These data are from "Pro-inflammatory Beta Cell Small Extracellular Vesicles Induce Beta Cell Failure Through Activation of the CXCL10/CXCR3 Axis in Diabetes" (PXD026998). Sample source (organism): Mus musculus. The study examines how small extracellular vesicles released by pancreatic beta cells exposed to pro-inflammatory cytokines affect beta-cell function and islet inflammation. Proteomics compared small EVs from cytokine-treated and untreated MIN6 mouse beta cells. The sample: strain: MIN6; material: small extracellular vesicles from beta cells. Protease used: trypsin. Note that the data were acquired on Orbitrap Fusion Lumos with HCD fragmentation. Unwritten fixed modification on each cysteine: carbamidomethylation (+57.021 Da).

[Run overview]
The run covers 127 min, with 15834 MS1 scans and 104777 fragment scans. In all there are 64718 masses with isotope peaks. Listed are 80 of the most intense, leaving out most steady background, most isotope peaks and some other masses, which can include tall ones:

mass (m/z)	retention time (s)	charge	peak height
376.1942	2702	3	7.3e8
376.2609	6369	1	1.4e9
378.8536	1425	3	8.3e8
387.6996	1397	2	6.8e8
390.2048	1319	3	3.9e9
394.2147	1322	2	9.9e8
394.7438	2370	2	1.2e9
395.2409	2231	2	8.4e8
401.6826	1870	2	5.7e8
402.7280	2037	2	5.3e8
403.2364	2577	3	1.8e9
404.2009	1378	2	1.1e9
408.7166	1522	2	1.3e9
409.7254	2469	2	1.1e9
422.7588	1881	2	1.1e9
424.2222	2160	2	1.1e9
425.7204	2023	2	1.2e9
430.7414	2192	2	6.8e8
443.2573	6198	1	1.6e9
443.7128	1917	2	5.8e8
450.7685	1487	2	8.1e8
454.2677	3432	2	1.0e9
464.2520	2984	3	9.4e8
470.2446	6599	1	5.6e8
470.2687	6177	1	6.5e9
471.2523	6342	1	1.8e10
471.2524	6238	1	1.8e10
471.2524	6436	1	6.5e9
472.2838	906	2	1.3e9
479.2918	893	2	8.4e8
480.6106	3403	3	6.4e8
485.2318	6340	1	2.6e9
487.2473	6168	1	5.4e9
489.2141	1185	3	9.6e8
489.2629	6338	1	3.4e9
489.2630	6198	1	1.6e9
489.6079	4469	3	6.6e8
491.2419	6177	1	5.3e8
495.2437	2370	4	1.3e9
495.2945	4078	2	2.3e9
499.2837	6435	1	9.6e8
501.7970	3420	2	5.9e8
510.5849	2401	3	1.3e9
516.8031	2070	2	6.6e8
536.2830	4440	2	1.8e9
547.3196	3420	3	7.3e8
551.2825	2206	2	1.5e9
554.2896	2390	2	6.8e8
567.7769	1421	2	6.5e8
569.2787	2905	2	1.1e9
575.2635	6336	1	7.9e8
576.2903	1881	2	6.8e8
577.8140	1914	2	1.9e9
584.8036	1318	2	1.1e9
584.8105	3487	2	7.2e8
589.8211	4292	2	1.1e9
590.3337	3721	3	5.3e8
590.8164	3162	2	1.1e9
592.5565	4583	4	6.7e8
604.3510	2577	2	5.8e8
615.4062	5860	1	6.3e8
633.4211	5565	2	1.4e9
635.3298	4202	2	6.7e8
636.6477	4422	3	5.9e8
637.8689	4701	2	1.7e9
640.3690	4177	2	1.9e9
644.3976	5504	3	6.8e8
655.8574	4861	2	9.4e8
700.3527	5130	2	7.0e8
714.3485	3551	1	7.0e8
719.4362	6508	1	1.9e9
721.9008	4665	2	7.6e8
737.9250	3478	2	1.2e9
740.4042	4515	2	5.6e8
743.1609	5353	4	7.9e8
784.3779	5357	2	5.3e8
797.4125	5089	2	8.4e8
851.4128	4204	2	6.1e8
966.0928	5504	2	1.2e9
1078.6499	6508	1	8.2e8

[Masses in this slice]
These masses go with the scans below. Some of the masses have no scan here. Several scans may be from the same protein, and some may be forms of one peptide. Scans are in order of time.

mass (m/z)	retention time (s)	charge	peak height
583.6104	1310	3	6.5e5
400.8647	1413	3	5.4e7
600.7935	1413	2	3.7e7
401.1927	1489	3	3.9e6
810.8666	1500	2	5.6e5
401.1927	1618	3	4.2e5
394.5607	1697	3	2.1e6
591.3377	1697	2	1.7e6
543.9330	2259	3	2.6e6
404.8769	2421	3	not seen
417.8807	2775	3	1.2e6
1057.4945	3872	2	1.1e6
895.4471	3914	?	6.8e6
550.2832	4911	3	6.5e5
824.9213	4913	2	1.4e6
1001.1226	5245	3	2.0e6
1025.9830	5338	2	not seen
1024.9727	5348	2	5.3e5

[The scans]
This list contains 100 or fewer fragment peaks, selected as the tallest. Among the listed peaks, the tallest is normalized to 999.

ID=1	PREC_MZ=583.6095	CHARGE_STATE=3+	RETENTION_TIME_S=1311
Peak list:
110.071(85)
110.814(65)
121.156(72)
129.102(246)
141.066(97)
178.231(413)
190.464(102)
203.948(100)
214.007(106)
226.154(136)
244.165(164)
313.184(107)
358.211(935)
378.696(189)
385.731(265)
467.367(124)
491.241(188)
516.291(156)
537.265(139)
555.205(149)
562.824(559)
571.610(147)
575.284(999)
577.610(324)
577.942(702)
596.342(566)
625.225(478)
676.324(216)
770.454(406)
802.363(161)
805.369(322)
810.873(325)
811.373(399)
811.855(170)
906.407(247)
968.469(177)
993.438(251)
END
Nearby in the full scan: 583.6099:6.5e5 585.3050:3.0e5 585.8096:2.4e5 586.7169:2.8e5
Labelled peaks:
516.291 → y_5
676.324 → y_6
805.369 → y_7
906.407 → y_8
993.438 → y_9
810.873 → y_15^2
378.696 → b_7^2
537.265 → b_10^2
802.363 → y_15-NH3^2
577.610 → prec-H2O^3
577.942 → prec-NH3^3
110.071 → immonium H
811.373 → y_15^2 M+1
Potential peptides: {"KGFQASHSTECGGQVR": 0.90}

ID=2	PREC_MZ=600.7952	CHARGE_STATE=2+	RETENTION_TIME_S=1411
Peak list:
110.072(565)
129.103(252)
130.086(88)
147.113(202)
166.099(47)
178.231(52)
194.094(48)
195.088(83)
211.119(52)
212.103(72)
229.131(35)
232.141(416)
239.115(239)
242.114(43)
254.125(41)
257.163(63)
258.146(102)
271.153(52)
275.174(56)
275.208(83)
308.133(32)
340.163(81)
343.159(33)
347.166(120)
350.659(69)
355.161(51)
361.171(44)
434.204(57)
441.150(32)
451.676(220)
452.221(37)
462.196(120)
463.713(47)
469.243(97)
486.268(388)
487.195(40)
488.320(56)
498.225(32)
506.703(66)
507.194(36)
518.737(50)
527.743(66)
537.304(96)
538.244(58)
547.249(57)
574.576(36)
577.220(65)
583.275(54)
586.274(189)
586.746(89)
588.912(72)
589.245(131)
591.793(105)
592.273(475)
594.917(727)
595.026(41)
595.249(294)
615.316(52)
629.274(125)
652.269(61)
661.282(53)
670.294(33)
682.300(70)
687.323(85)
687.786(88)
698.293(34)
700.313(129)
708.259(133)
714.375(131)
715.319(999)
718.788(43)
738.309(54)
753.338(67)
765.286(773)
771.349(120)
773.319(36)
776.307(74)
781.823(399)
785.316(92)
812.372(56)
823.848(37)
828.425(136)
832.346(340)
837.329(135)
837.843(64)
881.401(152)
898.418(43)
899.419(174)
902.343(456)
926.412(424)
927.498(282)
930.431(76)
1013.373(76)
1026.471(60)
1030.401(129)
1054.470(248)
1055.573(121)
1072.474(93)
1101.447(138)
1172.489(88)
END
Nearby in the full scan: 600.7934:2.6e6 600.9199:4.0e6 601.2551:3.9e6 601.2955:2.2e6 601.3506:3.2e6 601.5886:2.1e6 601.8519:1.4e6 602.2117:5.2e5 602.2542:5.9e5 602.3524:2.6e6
Labelled peaks:
147.113 → y_1
275.174 → y_2
486.268 → y_4
615.316 → y_5
930.431 → y_7
271.153 → b_2
586.274 → b_4
715.319 → b_5
812.372 → b_6
926.412 → b_7
463.713 → b_7^2
1054.470 → b_8
527.743 → b_8^2
129.103 → y_1-H2O
130.086 → y_1-NH3
257.163 → y_2-H2O
258.146 → y_2-NH3
469.243 → y_4-NH3
254.125 → b_2-NH3
698.293 → b_5-NH3
518.737 → b_8-H2O^2
687.323 → a_5
898.418 → a_7
591.793 → prec-H2O^2
592.273 → prec-NH3^2
340.163 → int(PNQ)
Potential peptides: {"NRWEEPNQK": 0.99}

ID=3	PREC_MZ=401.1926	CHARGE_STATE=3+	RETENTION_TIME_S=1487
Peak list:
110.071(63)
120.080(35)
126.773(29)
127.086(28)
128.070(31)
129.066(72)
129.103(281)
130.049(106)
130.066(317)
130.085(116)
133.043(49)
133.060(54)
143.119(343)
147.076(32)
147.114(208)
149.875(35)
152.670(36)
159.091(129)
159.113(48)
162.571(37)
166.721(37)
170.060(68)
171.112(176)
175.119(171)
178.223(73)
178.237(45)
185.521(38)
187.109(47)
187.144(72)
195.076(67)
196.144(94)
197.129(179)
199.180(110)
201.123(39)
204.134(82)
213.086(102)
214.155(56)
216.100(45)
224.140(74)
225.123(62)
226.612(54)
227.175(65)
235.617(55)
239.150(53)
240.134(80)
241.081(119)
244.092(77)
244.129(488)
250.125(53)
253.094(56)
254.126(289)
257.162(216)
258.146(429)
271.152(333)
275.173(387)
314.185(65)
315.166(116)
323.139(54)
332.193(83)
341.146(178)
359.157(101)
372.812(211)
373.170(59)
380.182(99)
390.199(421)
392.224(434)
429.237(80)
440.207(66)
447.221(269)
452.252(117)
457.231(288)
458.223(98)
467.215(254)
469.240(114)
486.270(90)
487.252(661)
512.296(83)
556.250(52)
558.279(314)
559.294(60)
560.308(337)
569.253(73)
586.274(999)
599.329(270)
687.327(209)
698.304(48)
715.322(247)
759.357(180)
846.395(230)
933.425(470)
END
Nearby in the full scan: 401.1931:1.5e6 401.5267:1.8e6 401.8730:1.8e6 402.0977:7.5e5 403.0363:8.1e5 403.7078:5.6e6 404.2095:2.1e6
Compared with scan 2, this peptide measures about 0.98 Da heavier. The peaks in common include scan 2's b_2, b_4, b_5, y_1 and y_2. Shifted by that mass: scan 2's y_4 to 487.252.
Labelled peaks:
147.114 → y_1
275.173 → y_2
390.199 → y_3
487.252 → y_4
244.129 → y_4^2
373.170 → y_6^2
271.152 → b_2
457.231 → b_3
586.274 → b_4
715.322 → b_5
129.103 → y_1-H2O
130.085 → y_1-NH3
257.162 → y_2-H2O
258.146 → y_2-NH3
469.240 → y_4-H2O
235.617 → y_4-NH3^2
254.126 → b_2-NH3
440.207 → b_3-NH3
569.253 → b_4-NH3
429.237 → a_3
558.279 → a_4
687.327 → a_5
341.146 → int(PN(deam)Q)
159.091 → immonium W
Potential peptides: {"NRWEEPN(deam)QK": 0.99}

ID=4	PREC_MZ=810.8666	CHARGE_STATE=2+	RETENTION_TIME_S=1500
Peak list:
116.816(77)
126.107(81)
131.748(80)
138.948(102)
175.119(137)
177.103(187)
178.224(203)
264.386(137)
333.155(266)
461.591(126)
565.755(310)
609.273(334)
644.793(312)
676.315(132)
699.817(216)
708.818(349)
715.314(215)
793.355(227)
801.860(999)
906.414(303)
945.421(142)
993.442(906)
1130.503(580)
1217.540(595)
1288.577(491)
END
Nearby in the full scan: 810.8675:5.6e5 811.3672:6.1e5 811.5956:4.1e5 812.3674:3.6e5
Against scan 1, this peptide measures about 128.09 Da lighter. Shared peaks include scan 1's y_6, y_8 and y_9.
Labelled peaks:
175.119 → y_1
676.315 → y_6
906.414 → y_8
993.442 → y_9
1130.503 → y_10
565.755 → y_10^2
1217.540 → y_11
609.273 → y_11^2
1288.577 → y_12
644.793 → y_12^2
708.818 → y_13^2
333.155 → b_3
715.314 → b_7
945.421 → b_9
699.817 → y_13-H2O^2
177.103 → a_2
801.860 → prec-H2O^2
Potential peptides: {"GFQASHSTECGGQVR": 0.99}

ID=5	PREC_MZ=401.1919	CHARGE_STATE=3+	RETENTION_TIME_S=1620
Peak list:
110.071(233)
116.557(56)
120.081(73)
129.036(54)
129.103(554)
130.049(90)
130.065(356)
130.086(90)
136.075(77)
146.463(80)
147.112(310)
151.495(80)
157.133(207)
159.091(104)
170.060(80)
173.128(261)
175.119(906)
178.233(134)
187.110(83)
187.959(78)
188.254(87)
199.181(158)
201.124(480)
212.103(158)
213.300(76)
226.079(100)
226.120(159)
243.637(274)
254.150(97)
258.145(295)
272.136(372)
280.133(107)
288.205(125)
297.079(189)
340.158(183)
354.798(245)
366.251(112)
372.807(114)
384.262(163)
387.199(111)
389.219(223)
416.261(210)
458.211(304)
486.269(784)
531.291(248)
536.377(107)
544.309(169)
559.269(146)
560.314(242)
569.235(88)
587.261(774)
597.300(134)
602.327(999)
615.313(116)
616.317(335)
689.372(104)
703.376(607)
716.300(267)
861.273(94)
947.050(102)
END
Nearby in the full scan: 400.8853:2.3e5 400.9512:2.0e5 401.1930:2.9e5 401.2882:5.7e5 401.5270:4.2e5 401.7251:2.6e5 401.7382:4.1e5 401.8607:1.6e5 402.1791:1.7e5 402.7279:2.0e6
Relative to scan 2, the neutral mass is about 0.98 Da heavier. The peaks in common include scan 2's y_1, y_4 and y_5. Moved by the same mass: that scan's b_2 to 272.136, b_4 to 587.261, b_5 to 716.300.
Labelled peaks:
147.112 → y_1
389.219 → y_3
486.269 → y_4
243.637 → y_4^2
615.313 → y_5
272.136 → b_2
458.211 → b_3
587.261 → b_4
716.300 → b_5
129.103 → y_1-H2O
130.086 → y_1-NH3
258.145 → y_2-NH3
597.300 → y_5-H2O
159.091 → immonium W
Potential peptides: {"N(deam)RWEEPNQK": 0.99}

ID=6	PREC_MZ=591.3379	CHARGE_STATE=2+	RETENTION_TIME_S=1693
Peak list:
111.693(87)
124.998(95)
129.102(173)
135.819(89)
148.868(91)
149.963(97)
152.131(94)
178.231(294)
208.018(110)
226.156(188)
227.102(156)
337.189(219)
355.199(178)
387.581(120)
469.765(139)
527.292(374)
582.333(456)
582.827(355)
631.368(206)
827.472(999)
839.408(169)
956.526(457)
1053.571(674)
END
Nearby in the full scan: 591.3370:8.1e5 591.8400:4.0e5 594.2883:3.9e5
Labelled peaks:
827.472 → y_8
956.526 → y_9
1053.571 → y_10
527.292 → y_10^2
226.156 → b_2
355.199 → b_3
469.765 → y_9-H2O^2
337.189 → b_3-H2O
582.333 → prec-H2O^2
582.827 → prec-NH3^2
227.102 → int(PE)
Potential peptides: {"KPEPVLATGNR": 0.90}

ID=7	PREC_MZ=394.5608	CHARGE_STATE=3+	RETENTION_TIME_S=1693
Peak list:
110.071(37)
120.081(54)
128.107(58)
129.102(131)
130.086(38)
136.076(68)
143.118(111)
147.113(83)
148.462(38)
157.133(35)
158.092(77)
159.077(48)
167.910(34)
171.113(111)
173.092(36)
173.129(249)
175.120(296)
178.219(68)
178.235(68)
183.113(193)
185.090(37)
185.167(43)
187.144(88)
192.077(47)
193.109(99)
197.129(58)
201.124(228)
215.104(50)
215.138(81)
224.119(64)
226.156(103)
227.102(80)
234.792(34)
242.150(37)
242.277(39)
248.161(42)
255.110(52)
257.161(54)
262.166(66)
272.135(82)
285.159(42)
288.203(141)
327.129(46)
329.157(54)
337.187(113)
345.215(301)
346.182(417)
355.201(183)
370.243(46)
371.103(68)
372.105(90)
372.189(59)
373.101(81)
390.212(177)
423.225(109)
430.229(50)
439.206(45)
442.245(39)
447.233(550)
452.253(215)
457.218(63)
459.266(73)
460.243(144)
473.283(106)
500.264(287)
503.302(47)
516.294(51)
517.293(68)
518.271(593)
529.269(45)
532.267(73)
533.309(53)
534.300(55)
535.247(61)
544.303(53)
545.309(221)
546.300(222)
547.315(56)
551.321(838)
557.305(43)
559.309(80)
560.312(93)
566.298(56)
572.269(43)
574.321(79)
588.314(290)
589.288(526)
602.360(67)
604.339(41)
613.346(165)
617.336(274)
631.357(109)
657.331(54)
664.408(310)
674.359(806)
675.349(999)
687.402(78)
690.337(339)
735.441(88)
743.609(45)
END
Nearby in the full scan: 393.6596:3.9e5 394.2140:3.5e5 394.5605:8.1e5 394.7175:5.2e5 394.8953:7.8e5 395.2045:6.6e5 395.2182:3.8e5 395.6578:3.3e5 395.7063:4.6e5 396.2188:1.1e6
Labelled peaks:
175.120 → y_1
346.182 → y_3
447.233 → y_4
224.119 → y_4^2
518.271 → y_5
631.357 → y_6
226.156 → b_2
355.201 → b_3
452.253 → b_4
551.321 → b_5
664.408 → b_6
735.441 → b_7
158.092 → y_1-NH3
272.135 → y_2-NH3
329.157 → y_3-NH3
500.264 → y_5-H2O
613.346 → y_6-H2O
337.187 → b_3-H2O
533.309 → b_5-H2O
534.300 → b_5-NH3
423.225 → int(PEPV)
Potential peptides: {"KPEPVLATGNR": 0.99}

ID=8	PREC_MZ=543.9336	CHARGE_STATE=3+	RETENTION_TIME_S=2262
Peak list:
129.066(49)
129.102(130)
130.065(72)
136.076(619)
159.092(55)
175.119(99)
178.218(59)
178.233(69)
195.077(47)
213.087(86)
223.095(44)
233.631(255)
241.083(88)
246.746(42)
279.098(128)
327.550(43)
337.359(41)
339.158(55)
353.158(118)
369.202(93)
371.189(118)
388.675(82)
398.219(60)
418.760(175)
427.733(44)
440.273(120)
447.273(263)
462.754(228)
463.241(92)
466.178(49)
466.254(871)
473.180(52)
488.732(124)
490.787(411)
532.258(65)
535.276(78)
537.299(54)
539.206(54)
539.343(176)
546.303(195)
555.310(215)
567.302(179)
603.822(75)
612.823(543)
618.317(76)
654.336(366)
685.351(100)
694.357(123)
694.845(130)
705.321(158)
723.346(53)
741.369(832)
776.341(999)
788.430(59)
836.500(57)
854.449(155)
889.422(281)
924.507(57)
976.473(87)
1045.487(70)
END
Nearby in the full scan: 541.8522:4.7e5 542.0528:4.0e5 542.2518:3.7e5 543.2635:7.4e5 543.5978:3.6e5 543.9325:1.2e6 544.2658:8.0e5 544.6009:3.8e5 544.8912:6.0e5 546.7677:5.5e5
Labelled peaks:
175.119 → y_1
369.202 → y_3
466.254 → y_4
233.631 → y_4^2
567.302 → y_5
654.336 → y_6
741.369 → y_7
371.189 → y_7^2
854.449 → y_8
427.733 → y_8^2
463.241 → y_9^2
353.158 → b_5^2
776.341 → b_6
388.675 → b_6^2
889.422 → b_7
976.473 → b_8
488.732 → b_8^2
723.346 → y_7-H2O
1045.487 → b_9-H2O
159.092 → immonium W
Potential peptides: {"KECTWAISSTPGHR": 0.99}

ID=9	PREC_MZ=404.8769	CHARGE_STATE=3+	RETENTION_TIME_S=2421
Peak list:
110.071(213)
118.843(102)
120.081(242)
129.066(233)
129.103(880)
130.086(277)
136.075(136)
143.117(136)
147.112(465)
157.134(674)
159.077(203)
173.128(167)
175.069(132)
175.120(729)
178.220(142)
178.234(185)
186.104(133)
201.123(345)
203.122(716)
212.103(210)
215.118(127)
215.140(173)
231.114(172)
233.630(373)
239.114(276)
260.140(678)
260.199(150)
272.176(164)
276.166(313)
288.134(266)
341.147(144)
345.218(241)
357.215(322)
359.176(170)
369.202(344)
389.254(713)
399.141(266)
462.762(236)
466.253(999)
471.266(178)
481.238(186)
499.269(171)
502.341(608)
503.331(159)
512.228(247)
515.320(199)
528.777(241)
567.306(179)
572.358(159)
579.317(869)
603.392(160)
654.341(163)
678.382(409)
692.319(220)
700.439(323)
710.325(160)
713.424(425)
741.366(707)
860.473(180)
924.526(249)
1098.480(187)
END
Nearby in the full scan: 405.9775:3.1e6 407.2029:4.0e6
Against scan 8, the neutral mass is about 417.17 Da lighter. Recurring here: scan 8's y_1, y_3, y_4, y_4^2, y_5, y_6 and y_7. Moved by the same mass: scan 8's b_6 to 359.176 (b_3 here).
Labelled peaks:
175.120 → y_1
369.202 → y_3
466.253 → y_4
233.630 → y_4^2
567.306 → y_5
654.341 → y_6
741.366 → y_7
288.134 → b_2
359.176 → b_3
260.140 → a_2
110.071 → immonium H
Potential peptides: {"TWAISSTPGHR": 0.99}

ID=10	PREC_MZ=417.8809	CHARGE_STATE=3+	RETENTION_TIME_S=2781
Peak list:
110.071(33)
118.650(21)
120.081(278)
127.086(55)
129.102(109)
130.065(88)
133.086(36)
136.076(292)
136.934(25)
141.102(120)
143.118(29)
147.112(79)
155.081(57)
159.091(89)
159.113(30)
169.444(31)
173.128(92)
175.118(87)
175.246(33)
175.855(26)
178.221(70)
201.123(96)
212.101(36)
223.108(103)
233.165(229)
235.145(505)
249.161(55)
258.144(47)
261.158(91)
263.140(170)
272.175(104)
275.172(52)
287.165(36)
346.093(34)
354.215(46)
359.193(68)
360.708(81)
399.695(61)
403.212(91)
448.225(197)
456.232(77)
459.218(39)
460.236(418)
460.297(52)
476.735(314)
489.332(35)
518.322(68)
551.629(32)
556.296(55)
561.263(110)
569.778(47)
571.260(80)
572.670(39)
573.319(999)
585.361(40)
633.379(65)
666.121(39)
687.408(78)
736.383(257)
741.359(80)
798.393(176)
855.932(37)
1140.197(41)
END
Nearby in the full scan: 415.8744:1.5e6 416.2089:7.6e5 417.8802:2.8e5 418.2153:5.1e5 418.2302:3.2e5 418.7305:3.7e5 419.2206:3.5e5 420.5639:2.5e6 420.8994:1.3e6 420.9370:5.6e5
Labelled peaks:
175.118 → y_1
456.232 → y_4
571.260 → y_5
741.359 → y_7
798.393 → y_8
399.695 → y_8^2
448.225 → y_9^2
476.735 → y_10^2
569.778 → y_11^2
561.263 → y_11-NH3^2
272.175 → a_2
110.071 → immonium H
159.091 → immonium W
Potential peptides: {"IWGPGGLDHSGR": 0.99}
Looks chimeric with: VYLGPMR, charge 2, m/z 418.23; its peaks: b_2 263.140, y_3 403.212, y_4 460.236, y_5 573.319, y_6 736.383

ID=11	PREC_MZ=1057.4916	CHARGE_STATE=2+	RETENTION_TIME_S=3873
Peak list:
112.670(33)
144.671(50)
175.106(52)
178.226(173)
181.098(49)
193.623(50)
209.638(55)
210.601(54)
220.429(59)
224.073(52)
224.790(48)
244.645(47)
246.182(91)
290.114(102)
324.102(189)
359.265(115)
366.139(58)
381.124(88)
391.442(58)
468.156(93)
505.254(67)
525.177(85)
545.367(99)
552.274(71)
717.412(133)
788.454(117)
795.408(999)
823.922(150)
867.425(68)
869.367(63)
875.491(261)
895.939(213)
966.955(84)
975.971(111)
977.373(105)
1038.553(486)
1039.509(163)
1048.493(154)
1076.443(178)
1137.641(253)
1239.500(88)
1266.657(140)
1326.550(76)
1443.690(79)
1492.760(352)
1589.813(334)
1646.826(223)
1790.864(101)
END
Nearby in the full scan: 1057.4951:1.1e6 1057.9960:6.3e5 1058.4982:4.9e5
Labelled peaks:
246.182 → y_2
359.265 → y_3
545.367 → y_5
717.412 → y_7
788.454 → y_8
875.491 → y_9
1038.553 → y_10
1266.657 → y_12
1492.760 → y_14
1589.813 → y_15
795.408 → y_15^2
1646.826 → y_16
823.922 → y_16^2
867.425 → y_17^2
1790.864 → y_18
895.939 → y_18^2
975.971 → y_19^2
324.102 → b_2
381.124 → b_3
468.156 → b_4
525.177 → b_5
977.373 → b_9
1076.443 → b_10
1239.500 → b_11
1326.550 → b_12
966.955 → y_19-H2O^2
1048.493 → prec-H2O^2
Potential peptides: {"YCGSGPPEEVYSAGDSVLVK": 0.99}

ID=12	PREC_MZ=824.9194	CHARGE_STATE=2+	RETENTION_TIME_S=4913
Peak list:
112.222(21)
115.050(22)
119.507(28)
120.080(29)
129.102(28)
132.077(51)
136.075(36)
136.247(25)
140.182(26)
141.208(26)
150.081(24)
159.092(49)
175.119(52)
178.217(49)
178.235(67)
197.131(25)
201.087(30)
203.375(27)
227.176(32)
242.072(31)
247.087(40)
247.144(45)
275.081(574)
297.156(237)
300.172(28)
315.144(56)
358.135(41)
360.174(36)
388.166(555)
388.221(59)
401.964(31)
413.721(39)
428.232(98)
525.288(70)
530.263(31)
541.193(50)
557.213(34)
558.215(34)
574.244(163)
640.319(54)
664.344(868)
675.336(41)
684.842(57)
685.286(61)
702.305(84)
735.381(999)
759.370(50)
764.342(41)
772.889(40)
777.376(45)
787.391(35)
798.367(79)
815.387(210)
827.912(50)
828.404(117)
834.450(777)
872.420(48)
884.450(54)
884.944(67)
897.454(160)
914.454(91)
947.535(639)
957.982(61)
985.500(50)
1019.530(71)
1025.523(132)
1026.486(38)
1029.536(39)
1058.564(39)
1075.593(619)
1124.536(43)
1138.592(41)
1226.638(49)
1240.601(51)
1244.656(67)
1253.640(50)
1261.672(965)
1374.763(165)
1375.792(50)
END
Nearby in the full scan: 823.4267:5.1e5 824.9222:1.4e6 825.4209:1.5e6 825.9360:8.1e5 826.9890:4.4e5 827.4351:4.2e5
Labelled peaks:
175.119 → y_1
664.344 → y_5
735.381 → y_6
834.450 → y_7
947.535 → y_8
1075.593 → y_9
1261.672 → y_10
1374.763 → y_11
275.081 → b_2
388.166 → b_3
574.244 → b_4
702.305 → b_5
815.387 → b_6
914.454 → b_7
985.500 → b_8
1058.564 → y_9-NH3
1244.656 → y_10-NH3
798.367 → b_6-NH3
247.087 → a_2
360.174 → a_3
787.391 → a_6
300.172 → int(IW)
315.144 → int(WQ)
428.232 → int(IWQ)
136.075 → immonium Y
159.092 → immonium W
Potential peptides: {"NCIWQLVAPTQYR": 0.99}
Looks chimeric with: AENNEFITWNDIQASVDHVNR, charge 3, m/z 824.73; its peaks: b_2 201.087, y_4 525.288, b_5 558.215, y_5 640.319, y_8 897.454, y_9 1025.523, y_10 1138.592

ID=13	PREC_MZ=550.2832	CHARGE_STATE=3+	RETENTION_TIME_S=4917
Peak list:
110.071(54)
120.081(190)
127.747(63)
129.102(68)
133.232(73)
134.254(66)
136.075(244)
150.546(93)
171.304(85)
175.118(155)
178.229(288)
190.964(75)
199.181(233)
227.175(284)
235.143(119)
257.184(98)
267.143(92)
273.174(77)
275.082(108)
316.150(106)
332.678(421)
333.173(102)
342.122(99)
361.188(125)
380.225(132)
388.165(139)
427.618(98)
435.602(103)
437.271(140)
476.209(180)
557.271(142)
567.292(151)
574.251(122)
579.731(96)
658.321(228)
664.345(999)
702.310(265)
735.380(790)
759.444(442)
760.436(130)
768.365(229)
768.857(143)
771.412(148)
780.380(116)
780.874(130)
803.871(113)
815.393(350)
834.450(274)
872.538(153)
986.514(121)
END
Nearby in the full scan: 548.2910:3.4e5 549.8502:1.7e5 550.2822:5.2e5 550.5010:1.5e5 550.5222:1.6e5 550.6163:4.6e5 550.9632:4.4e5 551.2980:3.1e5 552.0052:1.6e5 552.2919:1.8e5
Same neutral mass as scan 12, in a different charge state and at about the same time. Recurring here: that scan's b_3, b_4, b_5, b_6, y_1, y_5, y_6 and y_7.
Labelled peaks:
175.118 → y_1
567.292 → y_4
664.345 → y_5
332.678 → y_5^2
735.380 → y_6
834.450 → y_7
275.082 → b_2
388.165 → b_3
574.251 → b_4
702.310 → b_5
815.393 → b_6
136.075 → immonium Y
Potential peptides: {"NCIWQLVAPTQYR": 0.99}

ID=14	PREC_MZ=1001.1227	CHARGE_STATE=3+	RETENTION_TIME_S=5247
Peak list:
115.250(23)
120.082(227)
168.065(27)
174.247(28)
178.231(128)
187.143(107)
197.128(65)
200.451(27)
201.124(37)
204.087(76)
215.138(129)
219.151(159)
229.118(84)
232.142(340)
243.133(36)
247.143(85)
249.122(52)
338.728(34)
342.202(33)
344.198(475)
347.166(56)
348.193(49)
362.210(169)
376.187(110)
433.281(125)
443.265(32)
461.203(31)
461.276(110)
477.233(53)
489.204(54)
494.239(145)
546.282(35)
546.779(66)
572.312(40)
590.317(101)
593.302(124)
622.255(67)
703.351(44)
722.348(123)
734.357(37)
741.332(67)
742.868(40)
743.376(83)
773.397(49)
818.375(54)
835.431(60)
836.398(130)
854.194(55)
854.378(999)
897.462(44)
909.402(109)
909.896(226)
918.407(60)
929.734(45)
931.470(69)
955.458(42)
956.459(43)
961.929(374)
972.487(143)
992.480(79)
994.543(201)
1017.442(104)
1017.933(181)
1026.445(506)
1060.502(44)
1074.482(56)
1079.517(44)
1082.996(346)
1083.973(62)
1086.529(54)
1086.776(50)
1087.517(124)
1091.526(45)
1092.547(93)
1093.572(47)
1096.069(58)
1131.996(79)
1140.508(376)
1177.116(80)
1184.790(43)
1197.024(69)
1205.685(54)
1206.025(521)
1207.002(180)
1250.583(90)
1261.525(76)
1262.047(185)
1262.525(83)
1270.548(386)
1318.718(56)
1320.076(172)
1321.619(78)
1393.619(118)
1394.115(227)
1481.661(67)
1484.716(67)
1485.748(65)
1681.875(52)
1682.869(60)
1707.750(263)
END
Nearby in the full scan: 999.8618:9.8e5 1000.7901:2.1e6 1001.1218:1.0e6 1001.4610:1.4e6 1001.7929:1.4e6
Labelled peaks:
232.142 → y_2
347.166 → y_3
494.239 → y_4
593.302 → y_5
722.348 → y_6
835.431 → y_7
972.487 → y_8
1087.517 → y_9
1250.583 → y_10
1321.619 → y_11
1481.661 → y_12
741.332 → y_12^2
1707.750 → y_14
854.378 → y_14^2
918.407 → y_15^2
961.929 → y_16^2
1026.445 → y_17^2
1082.996 → y_18^2
1140.508 → y_19^2
1206.025 → y_20^2
1270.548 → y_21^2
1320.076 → y_22^2
1393.619 → y_23^2
215.138 → b_2
362.210 → b_3
461.276 → b_4
590.317 → b_5
836.398 → b_7
955.458 → y_8-NH3
909.402 → y_15-H2O^2
909.896 → y_15-NH3^2
1017.442 → y_17-H2O^2
1017.933 → y_17-NH3^2
1074.482 → y_18-NH3^2
1131.996 → y_19-NH3^2
1197.024 → y_20-H2O^2
1261.525 → y_21-H2O^2
1262.047 → y_21-NH3^2
197.128 → b_2-H2O
344.198 → b_3-H2O
443.265 → b_4-H2O
572.312 → b_5-H2O
703.351 → b_6-H2O
818.375 → b_7-H2O
931.470 → b_8-H2O
1060.502 → b_9-H2O
187.143 → a_2
433.281 → a_4
201.124 → int(VE-CO)
219.151 → int(FV-CO)
229.118 → int(VE)
243.133 → int(IE)
247.143 → int(FV)
249.122 → int(TF)
342.202 → int(LEV)
348.193 → int(TFV)
376.187 → int(FVE)
477.233 → int(TFVE)
489.204 → int(EMDI)
120.082 → immonium F
956.459 → y_8-NH3 M+1
1394.115 → y_23^2 M+1
Potential peptides: {"LTFVEMDIESQPECAYDHLEVFDGR selected as M+1": 0.99}

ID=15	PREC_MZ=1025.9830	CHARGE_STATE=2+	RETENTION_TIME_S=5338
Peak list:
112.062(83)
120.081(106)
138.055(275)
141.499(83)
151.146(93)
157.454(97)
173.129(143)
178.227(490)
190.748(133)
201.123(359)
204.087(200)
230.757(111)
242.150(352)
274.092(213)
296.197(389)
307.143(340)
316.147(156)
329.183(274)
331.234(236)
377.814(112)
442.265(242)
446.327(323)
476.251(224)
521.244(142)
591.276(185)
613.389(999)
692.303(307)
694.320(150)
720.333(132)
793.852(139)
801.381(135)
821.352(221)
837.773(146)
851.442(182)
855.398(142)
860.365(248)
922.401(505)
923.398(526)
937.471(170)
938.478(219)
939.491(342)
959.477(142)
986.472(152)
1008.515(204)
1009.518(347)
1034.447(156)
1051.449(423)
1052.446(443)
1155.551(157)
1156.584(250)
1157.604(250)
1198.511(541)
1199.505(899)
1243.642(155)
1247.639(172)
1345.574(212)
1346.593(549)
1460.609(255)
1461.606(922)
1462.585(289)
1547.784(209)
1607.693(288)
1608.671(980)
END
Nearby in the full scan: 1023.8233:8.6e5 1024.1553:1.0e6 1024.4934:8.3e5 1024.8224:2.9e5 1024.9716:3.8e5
Labelled peaks:
307.143 → y_2
521.244 → y_4
692.303 → y_6
821.352 → y_7
922.401 → y_8
1051.449 → y_9
1198.511 → y_10
1345.574 → y_11
1460.609 → y_12
1607.693 → y_13
201.123 → b_2
442.265 → b_4
851.442 → b_7
296.197 → b_3-H2O
173.129 → a_2
329.183 → int(SLQ)
476.251 → int(SLQF)
120.081 → immonium F
923.398 → y_8 M+1
1052.446 → y_9 M+1
1199.505 → y_10 M+1
1461.606 → y_12 M+1
Potential peptides: {"ISLQFDFFETEGNDVCK selected as M+2": 0.90}

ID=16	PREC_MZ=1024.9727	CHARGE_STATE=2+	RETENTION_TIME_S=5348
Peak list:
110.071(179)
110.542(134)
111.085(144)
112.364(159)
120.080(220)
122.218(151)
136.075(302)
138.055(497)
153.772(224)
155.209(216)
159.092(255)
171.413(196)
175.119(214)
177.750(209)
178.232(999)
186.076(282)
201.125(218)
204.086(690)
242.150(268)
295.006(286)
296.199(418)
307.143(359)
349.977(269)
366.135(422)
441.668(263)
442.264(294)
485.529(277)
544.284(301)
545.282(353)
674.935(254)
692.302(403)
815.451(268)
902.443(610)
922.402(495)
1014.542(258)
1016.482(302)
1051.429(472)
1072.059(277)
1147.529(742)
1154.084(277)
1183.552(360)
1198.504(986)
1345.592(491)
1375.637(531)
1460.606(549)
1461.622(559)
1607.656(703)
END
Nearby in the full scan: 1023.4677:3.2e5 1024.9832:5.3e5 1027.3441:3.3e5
Labelled peaks:
307.143 → y_2
692.302 → y_6
922.402 → y_8
1051.429 → y_9
1198.504 → y_10
1345.592 → y_11
1460.606 → y_12
1607.656 → y_13
201.125 → b_2
442.264 → b_4
296.199 → b_3-H2O
120.080 → immonium F
1461.622 → y_12 M+1
Potential peptides: {"ISLQFDFFETEGNDVCK": 0.99}

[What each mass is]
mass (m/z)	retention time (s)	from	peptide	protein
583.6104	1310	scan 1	KGFQASHSTECGGQVR	Bmp1
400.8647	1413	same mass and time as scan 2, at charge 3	NRWEEPNQK	-
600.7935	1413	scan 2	NRWEEPNQK	-
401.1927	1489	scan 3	NRWEEPN(deam)QK	-
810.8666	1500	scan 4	GFQASHSTECGGQVR	Bmp1
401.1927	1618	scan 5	N(deam)RWEEPNQK	-
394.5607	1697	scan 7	KPEPVLATGNR	Bmp1
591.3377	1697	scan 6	KPEPVLATGNR	Bmp1
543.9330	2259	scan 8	KECTWAISSTPGHR	Bmp1
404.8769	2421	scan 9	TWAISSTPGHR	Bmp1
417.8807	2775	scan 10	IWGPGGLDHSGR	Cemip
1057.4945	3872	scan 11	YCGSGPPEEVYSAGDSVLVK	Bmp1
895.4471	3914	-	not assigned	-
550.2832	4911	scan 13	NCIWQLVAPTQYR	Bmp1
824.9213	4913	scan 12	NCIWQLVAPTQYR	Bmp1
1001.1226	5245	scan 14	LTFVEMDIESQPECAYDHLEVFDGR selected as M+1	Bmp1
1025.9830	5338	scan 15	ISLQFDFFETEGNDVCK selected as M+2	Bmp1
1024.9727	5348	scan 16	ISLQFDFFETEGNDVCK	Bmp1

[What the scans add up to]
- Scans 1, 4, 6, 7, 8, 9, 11, 12, 13, 14, 15 and 16: 9 peptides of Bone morphogenetic protein 1 (Bmp1, P98063). These scans cover residues 621-650, 776-789, 792-816, 831-841, 855-870 and 943-962 of its 991 residues.